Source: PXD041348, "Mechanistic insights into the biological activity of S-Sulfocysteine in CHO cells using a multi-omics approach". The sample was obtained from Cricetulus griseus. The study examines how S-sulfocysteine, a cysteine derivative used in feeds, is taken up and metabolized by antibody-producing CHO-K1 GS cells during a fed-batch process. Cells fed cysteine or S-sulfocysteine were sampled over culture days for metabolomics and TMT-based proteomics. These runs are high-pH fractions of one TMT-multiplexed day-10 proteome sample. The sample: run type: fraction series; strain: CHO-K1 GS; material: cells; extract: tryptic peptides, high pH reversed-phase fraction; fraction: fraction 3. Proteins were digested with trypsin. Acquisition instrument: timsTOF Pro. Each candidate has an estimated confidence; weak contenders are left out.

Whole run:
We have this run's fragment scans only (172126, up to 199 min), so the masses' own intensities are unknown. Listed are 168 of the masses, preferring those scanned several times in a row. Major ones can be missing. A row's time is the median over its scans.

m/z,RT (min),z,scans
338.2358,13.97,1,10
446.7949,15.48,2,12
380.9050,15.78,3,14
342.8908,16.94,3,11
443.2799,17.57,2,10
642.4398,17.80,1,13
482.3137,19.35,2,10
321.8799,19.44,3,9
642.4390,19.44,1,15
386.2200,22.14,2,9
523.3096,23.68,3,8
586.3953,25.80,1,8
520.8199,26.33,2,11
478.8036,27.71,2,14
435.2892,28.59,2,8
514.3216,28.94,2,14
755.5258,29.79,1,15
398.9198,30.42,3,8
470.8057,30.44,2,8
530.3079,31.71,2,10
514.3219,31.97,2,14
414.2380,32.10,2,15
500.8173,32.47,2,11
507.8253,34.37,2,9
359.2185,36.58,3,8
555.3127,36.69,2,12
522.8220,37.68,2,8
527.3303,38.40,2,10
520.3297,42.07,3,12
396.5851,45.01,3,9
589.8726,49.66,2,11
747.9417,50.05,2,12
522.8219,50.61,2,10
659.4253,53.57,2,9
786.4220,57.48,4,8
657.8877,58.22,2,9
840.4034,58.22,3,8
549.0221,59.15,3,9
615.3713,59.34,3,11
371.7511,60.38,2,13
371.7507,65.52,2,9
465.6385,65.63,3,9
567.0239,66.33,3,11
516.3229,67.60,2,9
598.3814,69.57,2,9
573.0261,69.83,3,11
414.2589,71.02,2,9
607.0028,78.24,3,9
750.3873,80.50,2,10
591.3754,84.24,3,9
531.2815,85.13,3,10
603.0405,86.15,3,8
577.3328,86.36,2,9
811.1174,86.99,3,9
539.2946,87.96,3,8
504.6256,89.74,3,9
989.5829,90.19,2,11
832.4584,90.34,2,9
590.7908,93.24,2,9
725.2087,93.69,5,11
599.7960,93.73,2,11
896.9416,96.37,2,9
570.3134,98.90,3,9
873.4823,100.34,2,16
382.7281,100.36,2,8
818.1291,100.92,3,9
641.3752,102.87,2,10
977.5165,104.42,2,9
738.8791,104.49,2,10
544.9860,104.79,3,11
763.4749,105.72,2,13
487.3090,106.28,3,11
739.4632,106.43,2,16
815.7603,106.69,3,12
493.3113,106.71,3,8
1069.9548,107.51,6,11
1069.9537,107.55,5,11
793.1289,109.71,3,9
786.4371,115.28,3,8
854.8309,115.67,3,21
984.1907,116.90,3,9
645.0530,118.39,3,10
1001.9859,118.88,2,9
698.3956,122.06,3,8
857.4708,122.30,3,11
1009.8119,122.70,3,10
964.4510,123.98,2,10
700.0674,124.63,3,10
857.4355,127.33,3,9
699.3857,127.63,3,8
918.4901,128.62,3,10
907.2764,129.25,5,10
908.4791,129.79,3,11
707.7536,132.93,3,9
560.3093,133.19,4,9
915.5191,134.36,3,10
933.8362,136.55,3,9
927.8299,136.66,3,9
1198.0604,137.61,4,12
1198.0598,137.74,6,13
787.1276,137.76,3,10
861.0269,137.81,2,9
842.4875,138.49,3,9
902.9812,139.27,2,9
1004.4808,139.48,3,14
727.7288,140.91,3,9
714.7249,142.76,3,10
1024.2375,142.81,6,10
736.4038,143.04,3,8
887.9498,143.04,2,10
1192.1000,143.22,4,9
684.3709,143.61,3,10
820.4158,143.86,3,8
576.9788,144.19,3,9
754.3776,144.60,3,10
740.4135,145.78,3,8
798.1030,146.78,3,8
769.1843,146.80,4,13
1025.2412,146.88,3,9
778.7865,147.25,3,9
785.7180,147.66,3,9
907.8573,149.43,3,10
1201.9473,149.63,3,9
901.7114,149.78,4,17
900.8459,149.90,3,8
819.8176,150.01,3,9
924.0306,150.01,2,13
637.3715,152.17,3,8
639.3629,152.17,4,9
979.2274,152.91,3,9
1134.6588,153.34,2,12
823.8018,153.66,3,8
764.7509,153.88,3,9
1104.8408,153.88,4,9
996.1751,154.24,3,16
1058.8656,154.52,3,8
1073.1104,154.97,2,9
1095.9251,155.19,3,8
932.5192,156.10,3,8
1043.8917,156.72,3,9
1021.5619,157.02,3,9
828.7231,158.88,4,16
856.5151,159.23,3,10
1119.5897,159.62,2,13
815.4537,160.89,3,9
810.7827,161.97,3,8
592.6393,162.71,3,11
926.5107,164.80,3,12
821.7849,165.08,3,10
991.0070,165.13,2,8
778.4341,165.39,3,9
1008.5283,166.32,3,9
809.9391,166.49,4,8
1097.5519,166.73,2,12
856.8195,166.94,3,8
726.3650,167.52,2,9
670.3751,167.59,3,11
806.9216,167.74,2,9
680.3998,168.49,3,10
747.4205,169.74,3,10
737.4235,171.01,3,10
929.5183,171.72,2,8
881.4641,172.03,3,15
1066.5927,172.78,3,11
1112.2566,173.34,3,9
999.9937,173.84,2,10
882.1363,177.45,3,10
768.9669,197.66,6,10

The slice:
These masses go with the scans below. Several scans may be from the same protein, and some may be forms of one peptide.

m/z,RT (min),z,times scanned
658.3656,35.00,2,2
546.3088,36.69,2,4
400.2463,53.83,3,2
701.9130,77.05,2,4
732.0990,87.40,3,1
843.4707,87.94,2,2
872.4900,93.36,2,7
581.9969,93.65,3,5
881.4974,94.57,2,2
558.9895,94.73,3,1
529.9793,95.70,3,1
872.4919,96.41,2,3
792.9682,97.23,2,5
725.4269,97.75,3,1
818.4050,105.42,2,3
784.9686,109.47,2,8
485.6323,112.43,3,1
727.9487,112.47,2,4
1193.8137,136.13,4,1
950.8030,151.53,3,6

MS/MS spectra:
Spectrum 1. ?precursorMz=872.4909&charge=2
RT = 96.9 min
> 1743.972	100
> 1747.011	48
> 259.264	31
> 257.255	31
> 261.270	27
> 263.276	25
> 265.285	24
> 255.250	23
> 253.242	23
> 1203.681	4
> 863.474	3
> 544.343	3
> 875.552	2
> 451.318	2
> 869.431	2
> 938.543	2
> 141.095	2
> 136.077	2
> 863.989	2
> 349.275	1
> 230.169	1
Assignments:
451.318,y1
875.552,y5
869.431,b6
863.474,parent-H2O++
863.989,parent-NH3++
1743.972,parent
136.077,immonium Y
Ranking:
#1 (+304.21)-SSGT(-18.01)SYPDVLK(+304.21) (10%)
#2 (+304.21)-S(-18.01)SGTSYPDVLK(+304.21) (10%)
#3 (+304.21)-SS(-18.01)GTSYPDVLK(+304.21) (10%)
#4 (+304.21)-SSGTS(-18.01)YPDVLK(+304.21) (10%)

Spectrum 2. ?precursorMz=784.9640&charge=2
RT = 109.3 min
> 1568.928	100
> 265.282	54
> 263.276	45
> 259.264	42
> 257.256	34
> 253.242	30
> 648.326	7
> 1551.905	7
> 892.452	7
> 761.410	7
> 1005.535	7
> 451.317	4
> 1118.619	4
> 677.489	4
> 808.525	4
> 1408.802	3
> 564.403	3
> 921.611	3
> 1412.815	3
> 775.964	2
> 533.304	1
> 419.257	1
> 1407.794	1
Assignments:
451.317,y1
564.403,y2
677.489,y3
808.525,y4
921.611,y5
419.257,b1
533.304,b2
648.326,b3
761.410,b4
892.452,b5
1005.535,b6
1118.619,b7
775.964,parent-H2O++
1568.928,parent
Ranking:
#1 (+304.21)-NNDIMLIK(+304.21) (90%)

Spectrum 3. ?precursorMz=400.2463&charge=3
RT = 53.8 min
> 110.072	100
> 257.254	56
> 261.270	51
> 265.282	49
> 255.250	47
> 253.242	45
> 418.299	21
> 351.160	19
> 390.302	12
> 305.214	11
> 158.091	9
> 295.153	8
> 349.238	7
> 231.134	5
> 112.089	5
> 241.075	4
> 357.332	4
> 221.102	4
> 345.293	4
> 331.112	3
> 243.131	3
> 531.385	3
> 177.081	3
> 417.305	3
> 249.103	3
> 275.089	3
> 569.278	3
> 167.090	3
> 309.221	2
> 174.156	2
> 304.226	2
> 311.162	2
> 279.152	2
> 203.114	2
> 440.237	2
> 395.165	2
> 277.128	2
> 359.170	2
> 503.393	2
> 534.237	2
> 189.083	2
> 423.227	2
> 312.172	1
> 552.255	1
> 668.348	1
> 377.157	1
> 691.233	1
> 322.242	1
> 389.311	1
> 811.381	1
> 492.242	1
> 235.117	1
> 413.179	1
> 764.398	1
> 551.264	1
Assignments:
440.237,y3
569.278,y4
668.348,y5
418.299,b1
531.385,b2
158.091,y1-NH3
295.153,y2-NH3
551.264,y4-H2O
552.255,y4-NH3
764.398,y6-NH3
390.302,a1
503.393,a2
377.157,internal EQH-H2O
395.165,internal EQH
110.072,immonium H
305.214,cleaved tag
Ranking:
#1 (+304.21)-ILVEQHR (85%)

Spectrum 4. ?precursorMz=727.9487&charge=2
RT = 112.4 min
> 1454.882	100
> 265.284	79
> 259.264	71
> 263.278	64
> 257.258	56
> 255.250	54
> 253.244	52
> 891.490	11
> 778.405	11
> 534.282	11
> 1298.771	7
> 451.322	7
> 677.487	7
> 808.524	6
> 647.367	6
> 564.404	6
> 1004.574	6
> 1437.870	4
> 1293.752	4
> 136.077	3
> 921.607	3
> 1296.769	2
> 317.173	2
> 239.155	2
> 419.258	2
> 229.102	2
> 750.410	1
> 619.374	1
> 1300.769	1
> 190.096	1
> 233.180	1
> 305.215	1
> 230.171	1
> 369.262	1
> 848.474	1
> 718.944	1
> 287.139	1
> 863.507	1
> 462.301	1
Compared with scan 2, this peptide measures about 114.03 Da lighter. Shared peaks include that scan's b1, y1, y2, y3, y4 and y5. Moved by the same mass: scan 2's b3 to 534.282 (b2 here), b4 to 647.367 (b3 here), b5 to 778.405 (b4 here), b6 to 891.490 (b5 here), b7 to 1004.574 (b6 here).
Assignments:
451.322,y1
564.404,y2
677.487,y3
808.524,y4
921.607,y5
419.258,b1
534.282,b2
647.367,b3
778.405,b4
891.490,b5
1004.574,b6
619.374,a3
750.410,a4
718.944,parent-H2O++
1454.882,parent
305.215,cleaved tag
Ranking:
#1 (+304.21)-NDIMLIK(+304.21) (85%)

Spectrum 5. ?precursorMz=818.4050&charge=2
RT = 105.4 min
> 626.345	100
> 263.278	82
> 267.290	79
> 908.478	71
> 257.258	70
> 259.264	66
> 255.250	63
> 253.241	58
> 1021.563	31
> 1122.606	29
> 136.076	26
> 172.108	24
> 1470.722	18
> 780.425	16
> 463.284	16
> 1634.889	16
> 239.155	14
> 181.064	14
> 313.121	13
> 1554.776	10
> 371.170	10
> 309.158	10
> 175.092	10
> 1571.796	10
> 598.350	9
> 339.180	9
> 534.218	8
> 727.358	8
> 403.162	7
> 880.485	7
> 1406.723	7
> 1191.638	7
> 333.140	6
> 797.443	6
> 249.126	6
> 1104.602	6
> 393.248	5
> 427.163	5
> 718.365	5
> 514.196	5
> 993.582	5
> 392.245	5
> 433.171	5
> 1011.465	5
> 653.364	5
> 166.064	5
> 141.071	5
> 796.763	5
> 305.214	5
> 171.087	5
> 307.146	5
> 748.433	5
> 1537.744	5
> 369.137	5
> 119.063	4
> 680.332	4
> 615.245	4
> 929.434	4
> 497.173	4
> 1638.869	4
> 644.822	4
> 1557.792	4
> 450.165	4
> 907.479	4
Assignments:
313.121,y2
427.163,y3
514.196,y4
615.245,y5
392.245,b1
463.284,b2
626.345,b3
780.425,b5
908.478,b6
1021.563,b7
1122.606,b8
1470.722,b11
497.173,y4-NH3
1104.602,b8-H2O
1191.638,b9-H2O
1406.723,b11-CH4SO
598.350,a3
880.485,a6
450.165,internal TSNM(+15.99)
136.076,immonium Y
305.214,cleaved tag
Ranking:
#1 (+304.21)-SAYPGQITSNM(+15.99)F (99%)

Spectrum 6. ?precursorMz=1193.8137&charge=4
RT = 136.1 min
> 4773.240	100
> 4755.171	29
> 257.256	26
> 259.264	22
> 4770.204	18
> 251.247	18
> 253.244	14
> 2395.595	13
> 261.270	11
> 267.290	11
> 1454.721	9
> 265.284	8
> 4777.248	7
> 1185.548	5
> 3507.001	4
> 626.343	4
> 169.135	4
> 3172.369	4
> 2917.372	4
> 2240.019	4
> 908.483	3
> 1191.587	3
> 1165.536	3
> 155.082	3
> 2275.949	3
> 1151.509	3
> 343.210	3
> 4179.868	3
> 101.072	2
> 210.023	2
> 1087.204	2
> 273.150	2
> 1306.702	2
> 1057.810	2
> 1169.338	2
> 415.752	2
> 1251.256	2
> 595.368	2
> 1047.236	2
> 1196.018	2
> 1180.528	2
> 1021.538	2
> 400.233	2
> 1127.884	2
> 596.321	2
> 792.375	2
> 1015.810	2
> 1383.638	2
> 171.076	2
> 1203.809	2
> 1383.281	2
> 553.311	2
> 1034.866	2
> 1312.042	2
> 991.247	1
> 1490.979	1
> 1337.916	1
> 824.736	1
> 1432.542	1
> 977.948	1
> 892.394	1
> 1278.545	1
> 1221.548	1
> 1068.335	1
Assignments:
595.368,y3
626.343,b3
908.483,b6
1454.721,b11
553.311,y8-H2O++
101.072,immonium Q
Ranking:
#1 (+304.21)-SAYPGQITSNMFC(+57.02)AGYLEGGK(+304.21)DSC(+57.02)QGDSGGP(+15.99)VVC(+57.02)SGK(+304.21) selected as M+2 (25%)
#2 (+304.21)-SAYPGQITSN(+0.98)M(+15.99)FC(+57.02)AGYLEGGK(+304.21)DSC(+57.02)QGDSGGPVVC(+57.02)SGK(+304.21) selected as M+1 (20%)
#3 (+304.21)-SAYPGQITSNM(+15.99)FC(+57.02)AGYLEGGK(+304.21)DSC(+57.02)QGDSGGPVVC(+57.02)SGK(+304.21) selected as M+2 (10%)
#4 (+304.21)-SAYPGQITSNM(+15.99)FC(+57.02)AGYLEGGK(+304.21)DSC(+57.02)Q(+0.98)GDSGGPVVC(+57.02)SGK(+304.21) selected as M+1 (5%)

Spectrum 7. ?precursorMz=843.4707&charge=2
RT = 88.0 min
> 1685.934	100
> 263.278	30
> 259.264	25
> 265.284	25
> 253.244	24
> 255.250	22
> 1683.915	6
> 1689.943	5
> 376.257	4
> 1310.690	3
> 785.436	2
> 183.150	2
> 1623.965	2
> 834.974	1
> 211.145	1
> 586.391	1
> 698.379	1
Assignments:
698.379,y3
1310.690,y9
376.257,b1
586.391,b3
834.974,parent-NH3++
1685.934,parent
Ranking:
#1 (+304.21)-APILSDSSC(+57.02)K(+304.21) (90%)

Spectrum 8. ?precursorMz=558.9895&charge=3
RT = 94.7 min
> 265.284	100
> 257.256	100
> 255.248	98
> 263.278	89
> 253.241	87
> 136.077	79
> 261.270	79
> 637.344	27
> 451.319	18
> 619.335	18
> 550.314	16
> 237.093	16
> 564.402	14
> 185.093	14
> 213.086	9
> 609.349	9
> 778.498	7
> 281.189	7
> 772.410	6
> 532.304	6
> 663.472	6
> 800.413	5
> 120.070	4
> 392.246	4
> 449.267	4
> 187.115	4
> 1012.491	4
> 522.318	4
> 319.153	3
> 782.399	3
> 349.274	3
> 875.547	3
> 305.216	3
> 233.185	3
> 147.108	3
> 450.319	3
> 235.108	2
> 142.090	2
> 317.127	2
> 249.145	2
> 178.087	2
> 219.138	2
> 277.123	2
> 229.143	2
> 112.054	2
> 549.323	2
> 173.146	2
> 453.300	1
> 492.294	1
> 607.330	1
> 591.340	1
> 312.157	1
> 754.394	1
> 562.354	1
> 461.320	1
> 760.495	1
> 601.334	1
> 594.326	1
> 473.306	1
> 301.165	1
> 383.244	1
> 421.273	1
Assignments:
451.319,y1
564.402,y2
663.472,y3
778.498,y4
875.547,y5
392.246,b1
449.267,b2
550.314,b3
637.344,b4
800.413,b5
1012.491,b7
760.495,y4-H2O
532.304,b3-H2O
619.335,b4-H2O
782.399,b5-H2O
421.273,a2
522.318,a3
609.349,a4
772.410,a5
312.157,internal PDV
136.077,immonium Y
305.216,cleaved tag
Ranking:
#1 (+304.21)-SGTSYPDVLK(+304.21) (99%)

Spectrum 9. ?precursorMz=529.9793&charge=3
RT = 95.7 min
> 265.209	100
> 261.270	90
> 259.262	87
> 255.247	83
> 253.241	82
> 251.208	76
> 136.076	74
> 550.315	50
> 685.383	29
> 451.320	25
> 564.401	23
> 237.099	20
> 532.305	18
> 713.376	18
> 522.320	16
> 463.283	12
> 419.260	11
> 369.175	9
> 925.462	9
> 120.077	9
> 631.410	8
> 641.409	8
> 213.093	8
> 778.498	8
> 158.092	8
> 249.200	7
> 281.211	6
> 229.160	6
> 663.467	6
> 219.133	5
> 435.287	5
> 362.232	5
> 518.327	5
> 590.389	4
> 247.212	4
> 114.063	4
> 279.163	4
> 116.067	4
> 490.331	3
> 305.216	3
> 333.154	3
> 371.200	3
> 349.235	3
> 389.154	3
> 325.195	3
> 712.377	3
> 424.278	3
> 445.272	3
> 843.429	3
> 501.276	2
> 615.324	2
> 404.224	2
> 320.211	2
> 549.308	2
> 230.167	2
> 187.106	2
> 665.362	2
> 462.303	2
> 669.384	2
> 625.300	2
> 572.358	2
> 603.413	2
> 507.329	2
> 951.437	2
Against scan 8, the neutral mass is about 87.03 Da lighter. Recurring here: scan 8's y1, y2, y3 and y4. Shifted by that mass: scan 8's b2 to 362.232 (b1 here), b3 to 463.283 (b2 here), b4 to 550.315 (b3 here), b5 to 713.376 (b4 here), b7 to 925.462 (b6 here).
Assignments:
451.320,y1
564.401,y2
663.467,y3
778.498,y4
362.232,b1
463.283,b2
550.315,b3
713.376,b4
925.462,b6
445.272,b2-H2O
532.305,b3-H2O
435.287,a2
522.320,a3
685.383,a4
136.076,immonium Y
305.216,cleaved tag
Ranking:
#1 (+304.21)-GTSYPDVLK(+304.21) (99%)

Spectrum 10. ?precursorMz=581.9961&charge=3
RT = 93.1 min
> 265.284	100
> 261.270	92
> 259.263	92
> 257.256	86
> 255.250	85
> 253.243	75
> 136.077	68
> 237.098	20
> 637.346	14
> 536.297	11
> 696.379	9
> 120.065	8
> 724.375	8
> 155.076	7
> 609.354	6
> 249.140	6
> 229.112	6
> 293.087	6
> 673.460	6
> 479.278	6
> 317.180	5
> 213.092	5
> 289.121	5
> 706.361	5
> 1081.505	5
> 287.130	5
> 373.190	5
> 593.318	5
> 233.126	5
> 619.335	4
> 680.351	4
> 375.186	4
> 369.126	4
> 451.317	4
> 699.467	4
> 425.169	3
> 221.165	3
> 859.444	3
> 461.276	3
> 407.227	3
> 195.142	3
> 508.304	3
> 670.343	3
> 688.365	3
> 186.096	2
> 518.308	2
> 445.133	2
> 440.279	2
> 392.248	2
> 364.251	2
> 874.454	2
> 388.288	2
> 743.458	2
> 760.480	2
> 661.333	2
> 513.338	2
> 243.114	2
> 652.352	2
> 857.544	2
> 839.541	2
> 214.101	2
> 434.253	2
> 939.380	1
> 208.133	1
Compared with scan 8, this peptide measures about 69.02 Da heavier. Recurring here: scan 8's b1 and y1. Shifted by that mass: that scan's b7 to 1081.505 (b8 here).
Assignments:
451.317,y1
760.480,y4
857.544,y5
392.248,b1
479.278,b2
536.297,b3
637.346,b4
724.375,b5
1081.505,b8
743.458,y4-NH3
839.541,y5-H2O
619.335,b4-H2O
706.361,b5-H2O
364.251,a1
508.304,a3
609.354,a4
696.379,a5
136.077,immonium Y
Ranking:
#1 (+304.21)-SSGTSYPD(-18.01)VLK(+304.21) (75%)

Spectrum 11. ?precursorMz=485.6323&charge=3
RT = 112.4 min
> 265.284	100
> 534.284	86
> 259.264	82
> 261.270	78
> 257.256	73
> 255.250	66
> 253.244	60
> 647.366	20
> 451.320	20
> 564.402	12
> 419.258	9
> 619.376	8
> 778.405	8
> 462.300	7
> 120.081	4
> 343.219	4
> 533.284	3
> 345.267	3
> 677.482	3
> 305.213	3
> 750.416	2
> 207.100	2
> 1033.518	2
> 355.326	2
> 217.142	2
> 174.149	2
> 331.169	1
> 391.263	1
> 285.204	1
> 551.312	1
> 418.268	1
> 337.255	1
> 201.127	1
Same neutral mass as scan 4, at another charge and at about the same time. The peaks in common include scan 4's b1, b2, b3, b4, y1, y2 and y3.
Assignments:
451.320,y1
564.402,y2
677.482,y3
419.258,b1
534.284,b2
647.366,b3
778.405,b4
391.263,a1
619.376,a3
750.416,a4
305.213,cleaved tag
Ranking:
#1 (+304.21)-NDIMLIK(+304.21) (95%)

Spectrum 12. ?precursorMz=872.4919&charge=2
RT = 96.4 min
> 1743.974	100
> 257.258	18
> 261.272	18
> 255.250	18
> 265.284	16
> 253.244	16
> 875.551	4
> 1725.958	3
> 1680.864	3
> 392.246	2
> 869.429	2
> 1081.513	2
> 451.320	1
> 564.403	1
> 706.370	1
Assignments:
451.320,y1
564.403,y2
875.551,y5
392.246,b1
706.370,b5
869.429,b6
1081.513,b8
1743.974,parent
Ranking:
#1 (+304.21)-SSGT(-18.01)SYPDVLK(+304.21) (15%)
#2 (+304.21)-SS(-18.01)GTSYPDVLK(+304.21) (10%)
#3 (+304.21)-SSGTS(-18.01)YPDVLK(+304.21) (10%)

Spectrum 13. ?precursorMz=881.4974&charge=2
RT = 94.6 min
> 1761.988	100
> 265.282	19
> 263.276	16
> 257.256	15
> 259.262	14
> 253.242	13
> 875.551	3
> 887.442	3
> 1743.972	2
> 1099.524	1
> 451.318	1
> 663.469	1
Against scan 8, the neutral mass is about 87.03 Da heavier. Shared peaks include that scan's y1, y3 and y5. Shifted by that mass: that scan's b5 to 887.442 (b6 here), b7 to 1099.524 (b8 here).
Assignments:
451.318,y1
663.469,y3
875.551,y5
887.442,b6
1099.524,b8
1761.988,parent
Ranking:
#1 (+304.21)-SSGTSYPDVLK(+304.21) (90%)

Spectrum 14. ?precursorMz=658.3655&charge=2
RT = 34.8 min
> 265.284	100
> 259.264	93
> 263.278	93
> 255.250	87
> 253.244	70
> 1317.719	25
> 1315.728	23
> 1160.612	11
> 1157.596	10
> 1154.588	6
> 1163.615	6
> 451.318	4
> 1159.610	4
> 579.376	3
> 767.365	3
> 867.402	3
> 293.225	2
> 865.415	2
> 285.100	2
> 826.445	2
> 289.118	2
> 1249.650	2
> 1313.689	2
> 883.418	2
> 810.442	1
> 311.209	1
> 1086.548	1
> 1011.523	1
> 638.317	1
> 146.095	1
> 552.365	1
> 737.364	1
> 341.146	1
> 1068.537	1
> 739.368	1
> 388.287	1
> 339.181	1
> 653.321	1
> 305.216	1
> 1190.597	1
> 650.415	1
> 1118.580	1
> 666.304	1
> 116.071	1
Assignments:
451.318,y1
579.376,y2
650.415,y3
810.442,y4
737.364,b5
865.415,b6
1315.728,parent
305.216,cleaved tag
Ranking:
#1 (+304.21)-GSGC(+57.02)AQK(+304.21) (70%)

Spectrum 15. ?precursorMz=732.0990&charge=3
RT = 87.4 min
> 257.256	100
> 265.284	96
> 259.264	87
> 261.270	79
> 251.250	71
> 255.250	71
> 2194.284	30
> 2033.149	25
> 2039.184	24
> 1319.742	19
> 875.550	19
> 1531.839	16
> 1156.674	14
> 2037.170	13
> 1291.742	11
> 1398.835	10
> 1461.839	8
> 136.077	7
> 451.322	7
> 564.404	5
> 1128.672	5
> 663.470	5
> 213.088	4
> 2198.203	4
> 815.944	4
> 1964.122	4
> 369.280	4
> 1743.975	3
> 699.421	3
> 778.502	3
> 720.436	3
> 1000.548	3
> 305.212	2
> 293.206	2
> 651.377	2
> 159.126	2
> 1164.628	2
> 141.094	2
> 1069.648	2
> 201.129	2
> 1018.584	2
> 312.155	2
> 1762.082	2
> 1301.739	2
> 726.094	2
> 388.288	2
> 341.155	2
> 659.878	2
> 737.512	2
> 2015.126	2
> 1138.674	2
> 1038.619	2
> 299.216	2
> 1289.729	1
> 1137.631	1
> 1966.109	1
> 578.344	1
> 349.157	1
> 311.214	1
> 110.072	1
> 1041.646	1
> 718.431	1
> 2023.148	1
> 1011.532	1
Relative to scan 13, the neutral mass is about 432.29 Da heavier. The peaks in common include that scan's y1, y3 and y5. Moved by the same mass: scan 13's b6 to 1319.742 (b7 here), b8 to 1531.839 (b9 here).
Assignments:
451.322,y1
564.404,y2
663.470,y3
778.502,y4
875.550,y5
1038.619,y6
737.512,b1
1069.648,b5
1156.674,b6
1319.742,b7
1531.839,b9
815.944,b10++
1743.975,b11
1138.674,b6-H2O
1301.739,b7-H2O
651.377,b7-H2O++
1041.646,a5
1291.742,a7
726.094,parent-H2O+++
2194.284,parent
136.077,immonium Y
305.212,cleaved tag
Ranking:
#1 (+304.21)-K(+304.21)SSGTSYPDVLK(+304.21) (90%)

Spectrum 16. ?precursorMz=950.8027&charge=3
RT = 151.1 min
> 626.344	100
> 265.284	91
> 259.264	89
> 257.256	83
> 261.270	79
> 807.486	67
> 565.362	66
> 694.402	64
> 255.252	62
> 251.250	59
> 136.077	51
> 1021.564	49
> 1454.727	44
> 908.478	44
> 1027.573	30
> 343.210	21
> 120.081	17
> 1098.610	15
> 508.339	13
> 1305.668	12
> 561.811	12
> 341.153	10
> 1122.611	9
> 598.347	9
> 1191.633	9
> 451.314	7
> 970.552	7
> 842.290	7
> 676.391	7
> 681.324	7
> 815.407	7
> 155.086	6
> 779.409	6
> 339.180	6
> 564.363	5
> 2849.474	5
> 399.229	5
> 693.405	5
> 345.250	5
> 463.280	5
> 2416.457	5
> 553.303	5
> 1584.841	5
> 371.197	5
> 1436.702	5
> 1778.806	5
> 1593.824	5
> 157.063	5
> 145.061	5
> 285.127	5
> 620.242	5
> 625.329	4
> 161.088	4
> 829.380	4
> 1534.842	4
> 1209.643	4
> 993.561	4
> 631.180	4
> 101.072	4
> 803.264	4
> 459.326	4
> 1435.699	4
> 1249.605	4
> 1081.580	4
Compared with scan 5, the neutral mass is about 1214.59 Da heavier. Shared peaks include scan 5's b2, b3, b6, b7 and b8.
Assignments:
508.339,y2
565.362,y3
694.402,y4
807.486,y5
970.552,y6
1027.573,y7
1098.610,y8
1249.605,y9
463.280,b2
626.344,b3
908.478,b6
1021.564,b7
1122.611,b8
1209.643,b9
1454.727,b11
676.391,y4-H2O
1081.580,y8-NH3
1191.633,b9-H2O
1305.668,b10-H2O
1436.702,b11-H2O
598.347,a3
993.561,a7
101.072,immonium Q
120.081,immonium F
136.077,immonium Y
Ranking:
#1 (+304.21)-SAYPGQITSNMFC(+47.98)AGYLEGGK(+304.21) (90%)

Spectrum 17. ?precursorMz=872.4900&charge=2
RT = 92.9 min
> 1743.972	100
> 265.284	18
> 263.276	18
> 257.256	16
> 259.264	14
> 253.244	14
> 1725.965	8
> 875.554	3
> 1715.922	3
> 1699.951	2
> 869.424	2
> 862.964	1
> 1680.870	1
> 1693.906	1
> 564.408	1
Assignments:
564.408,y2
875.554,y5
869.424,b6
1743.972,parent
Ranking:
#1 (+304.21)-SSGT(-18.01)SYPDVLK(+304.21) (10%)
#2 (+304.21)-S(-18.01)SGTSYPDVLK(+304.21) (10%)
#3 (+304.21)-SS(-18.01)GTSYPDVLK(+304.21) (10%)
#4 (+304.21)-SSGTS(-18.01)YPDVLK(+304.21) (10%)

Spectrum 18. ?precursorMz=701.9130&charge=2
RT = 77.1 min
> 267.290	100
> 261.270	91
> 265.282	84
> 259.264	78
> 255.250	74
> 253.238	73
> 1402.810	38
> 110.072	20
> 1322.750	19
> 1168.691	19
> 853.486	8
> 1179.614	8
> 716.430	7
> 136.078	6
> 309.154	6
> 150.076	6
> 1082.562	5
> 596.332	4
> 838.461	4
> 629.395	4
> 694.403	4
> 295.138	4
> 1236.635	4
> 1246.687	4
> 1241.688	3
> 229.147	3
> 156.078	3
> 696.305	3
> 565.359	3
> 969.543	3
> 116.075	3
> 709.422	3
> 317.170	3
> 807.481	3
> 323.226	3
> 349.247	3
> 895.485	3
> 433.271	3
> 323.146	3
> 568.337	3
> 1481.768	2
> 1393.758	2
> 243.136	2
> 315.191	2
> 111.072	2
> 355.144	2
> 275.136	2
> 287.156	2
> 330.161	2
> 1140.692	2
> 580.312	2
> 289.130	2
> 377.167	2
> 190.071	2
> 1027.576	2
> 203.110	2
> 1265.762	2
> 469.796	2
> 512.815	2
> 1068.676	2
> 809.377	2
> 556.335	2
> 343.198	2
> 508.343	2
Relative to scan 16, this peptide measures about 1447.57 Da lighter. The peaks in common include scan 16's y2, y3, y4, y5 and y7.
Assignments:
508.343,y2
565.359,y3
694.403,y4
807.481,y5
1027.576,y7
433.271,b2
596.332,b3
709.422,b4
838.461,b5
895.485,b6
568.337,a3
1402.810,parent
136.078,immonium Y
Ranking:
#1 (+304.21)-AGYLEGGK(+304.21) (80%)

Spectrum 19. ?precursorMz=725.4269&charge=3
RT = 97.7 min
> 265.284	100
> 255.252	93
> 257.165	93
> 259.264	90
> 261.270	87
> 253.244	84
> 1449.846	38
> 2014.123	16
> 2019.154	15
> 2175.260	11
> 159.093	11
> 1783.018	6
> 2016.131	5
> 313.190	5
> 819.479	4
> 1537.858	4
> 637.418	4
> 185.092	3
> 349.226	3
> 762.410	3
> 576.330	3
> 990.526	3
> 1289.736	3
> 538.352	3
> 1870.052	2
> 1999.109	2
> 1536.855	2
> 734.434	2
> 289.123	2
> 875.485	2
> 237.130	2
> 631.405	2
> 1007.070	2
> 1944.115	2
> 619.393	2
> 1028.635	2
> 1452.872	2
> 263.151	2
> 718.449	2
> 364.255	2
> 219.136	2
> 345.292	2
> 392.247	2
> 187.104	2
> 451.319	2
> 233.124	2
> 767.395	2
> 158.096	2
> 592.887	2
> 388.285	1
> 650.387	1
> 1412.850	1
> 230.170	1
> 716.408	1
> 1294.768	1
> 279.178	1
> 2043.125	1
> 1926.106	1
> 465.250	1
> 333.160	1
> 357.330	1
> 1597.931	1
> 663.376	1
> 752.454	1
Assignments:
451.319,y1
538.352,y2
637.418,y3
752.454,y4
592.887,y5++
650.387,y6++
1412.850,y7
1783.018,y10
392.247,b1
576.330,b3
762.410,b4
875.485,b5
990.526,b6
1537.858,b8
734.434,y4-H2O
364.255,a1
159.093,immonium W
Ranking:
#1 (+304.21)-SPSWIDK(+304.21)DVSK(+304.21) (90%)

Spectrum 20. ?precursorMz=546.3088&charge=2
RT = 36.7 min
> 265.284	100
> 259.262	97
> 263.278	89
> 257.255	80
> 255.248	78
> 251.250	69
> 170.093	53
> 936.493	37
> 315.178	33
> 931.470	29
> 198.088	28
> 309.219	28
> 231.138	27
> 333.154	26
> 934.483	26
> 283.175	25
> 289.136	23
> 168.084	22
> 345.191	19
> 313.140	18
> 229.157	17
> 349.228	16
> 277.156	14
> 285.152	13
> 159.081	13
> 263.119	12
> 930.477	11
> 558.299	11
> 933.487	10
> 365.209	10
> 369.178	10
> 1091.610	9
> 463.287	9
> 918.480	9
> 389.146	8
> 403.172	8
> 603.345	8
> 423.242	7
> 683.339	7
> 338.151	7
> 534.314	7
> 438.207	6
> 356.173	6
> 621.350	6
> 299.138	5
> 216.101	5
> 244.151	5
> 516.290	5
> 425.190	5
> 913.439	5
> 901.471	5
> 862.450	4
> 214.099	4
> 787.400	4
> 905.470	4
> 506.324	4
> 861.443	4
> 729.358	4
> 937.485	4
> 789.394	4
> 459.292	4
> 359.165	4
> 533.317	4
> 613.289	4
Assignments: nothing assigned
Ranking: not identified

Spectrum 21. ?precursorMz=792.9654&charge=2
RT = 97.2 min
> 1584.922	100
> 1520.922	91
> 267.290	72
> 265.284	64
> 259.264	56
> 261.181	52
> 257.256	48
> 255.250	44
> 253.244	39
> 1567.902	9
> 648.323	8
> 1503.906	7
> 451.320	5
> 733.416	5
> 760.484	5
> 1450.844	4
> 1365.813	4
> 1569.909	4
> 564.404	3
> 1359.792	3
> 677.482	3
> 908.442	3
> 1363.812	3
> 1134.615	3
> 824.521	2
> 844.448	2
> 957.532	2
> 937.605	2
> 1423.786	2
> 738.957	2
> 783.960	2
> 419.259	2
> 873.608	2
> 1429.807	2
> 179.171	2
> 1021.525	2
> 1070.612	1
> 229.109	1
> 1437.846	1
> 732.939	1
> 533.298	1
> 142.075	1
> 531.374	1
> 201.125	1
Compared with scan 2, this peptide measures about 16.00 Da heavier. The peaks in common include scan 2's b1, b2, b3, y1, y2 and y3. Shifted by that mass: scan 2's b5 to 908.442, b6 to 1021.525, b7 to 1134.615, y4 to 824.521, y5 to 937.605.
Assignments:
451.320,y1
564.404,y2
677.482,y3
824.521,y4
937.605,y5
419.259,b1
533.298,b2
648.323,b3
908.442,b5
1021.525,b6
1134.615,b7
873.608,y5-CH4SO
844.448,b5-CH4SO
957.532,b6-CH4SO
1070.612,b7-CH4SO
783.960,parent-H2O++
1584.922,parent
Ranking:
#1 (+304.21)-NNDIM(+15.99)LIK(+304.21) (90%)

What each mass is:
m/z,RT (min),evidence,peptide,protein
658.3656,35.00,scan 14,(+304.21)-GSGC(+57.02)AQK(+304.21) (uncertain),"PRSS1 of Bos taurus, a contaminant, if the peptide is right"
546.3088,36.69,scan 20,unknown,-
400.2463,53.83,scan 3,(+304.21)-ILVEQHR,Pex3
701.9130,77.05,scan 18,(+304.21)-AGYLEGGK(+304.21) (uncertain),"PRSS1 of Bos taurus, a contaminant, if the peptide is right"
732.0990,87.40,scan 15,(+304.21)-K(+304.21)SSGTSYPDVLK(+304.21),"PRSS1 of Bos taurus, a contaminant"
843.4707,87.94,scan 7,(+304.21)-APILSDSSC(+57.02)K(+304.21),"PRSS1 of Bos taurus, a contaminant"
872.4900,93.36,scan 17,(+304.21)-SSGT(-18.01)SYPDVLK(+304.21) (only a guess),"PRSS1 of Bos taurus, a contaminant, if the peptide is right"
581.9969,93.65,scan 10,(+304.21)-SSGTSYPD(-18.01)VLK(+304.21) (uncertain),"PRSS1 of Bos taurus, a contaminant, if the peptide is right"
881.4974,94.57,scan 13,(+304.21)-SSGTSYPDVLK(+304.21),"PRSS1 of Bos taurus, a contaminant"
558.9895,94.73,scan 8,(+304.21)-SGTSYPDVLK(+304.21),"PRSS1 of Bos taurus, a contaminant"
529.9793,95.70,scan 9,(+304.21)-GTSYPDVLK(+304.21),"PRSS1 of Bos taurus, a contaminant"
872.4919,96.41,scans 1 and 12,(+304.21)-SSGT(-18.01)SYPDVLK(+304.21) (only a guess),"PRSS1 of Bos taurus, a contaminant, if the peptide is right"
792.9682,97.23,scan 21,(+304.21)-NNDIM(+15.99)LIK(+304.21),"PRSS1 of Bos taurus, a contaminant"
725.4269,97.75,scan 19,(+304.21)-SPSWIDK(+304.21)DVSK(+304.21),Pex3
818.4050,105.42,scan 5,(+304.21)-SAYPGQITSNM(+15.99)F,"PRSS1 of Bos taurus, a contaminant"
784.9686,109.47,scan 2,(+304.21)-NNDIMLIK(+304.21),"PRSS1 of Bos taurus, a contaminant"
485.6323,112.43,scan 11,(+304.21)-NDIMLIK(+304.21),"PRSS1 of Bos taurus, a contaminant"
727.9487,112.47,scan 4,(+304.21)-NDIMLIK(+304.21),"PRSS1 of Bos taurus, a contaminant"
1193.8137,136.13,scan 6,(+304.21)-SAYPGQITSNMFC(+57.02)AGYLEGGK(+304.21)DSC(+57.02)QGDSGGP(+15.99)VVC(+57.02)SGK(+304.21) selected as M+2 (only a guess),"PRSS1 of Bos taurus, a contaminant, if the peptide is right"
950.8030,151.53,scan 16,(+304.21)-SAYPGQITSNMFC(+47.98)AGYLEGGK(+304.21),"PRSS1 of Bos taurus, a contaminant"

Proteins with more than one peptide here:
- Scans 2, 4, 5, 7, 8, 9, 11, 13, 15, 16 and 21: 9 peptides of Serine protease 1 (PRSS1, P00760, Bos taurus), a common contaminant. These scans cover residues 105-112, 148-159 and 163-193 of its 246 residues. Scans 1, 6, 10, 12, 14, 17 and 18 may belong here too.
- Scans 3 and 19: 2 peptides of Peroxisomal biogenesis factor 3 (Pex3, G3H6X1). These scans cover residues 214-231 of its 373 residues.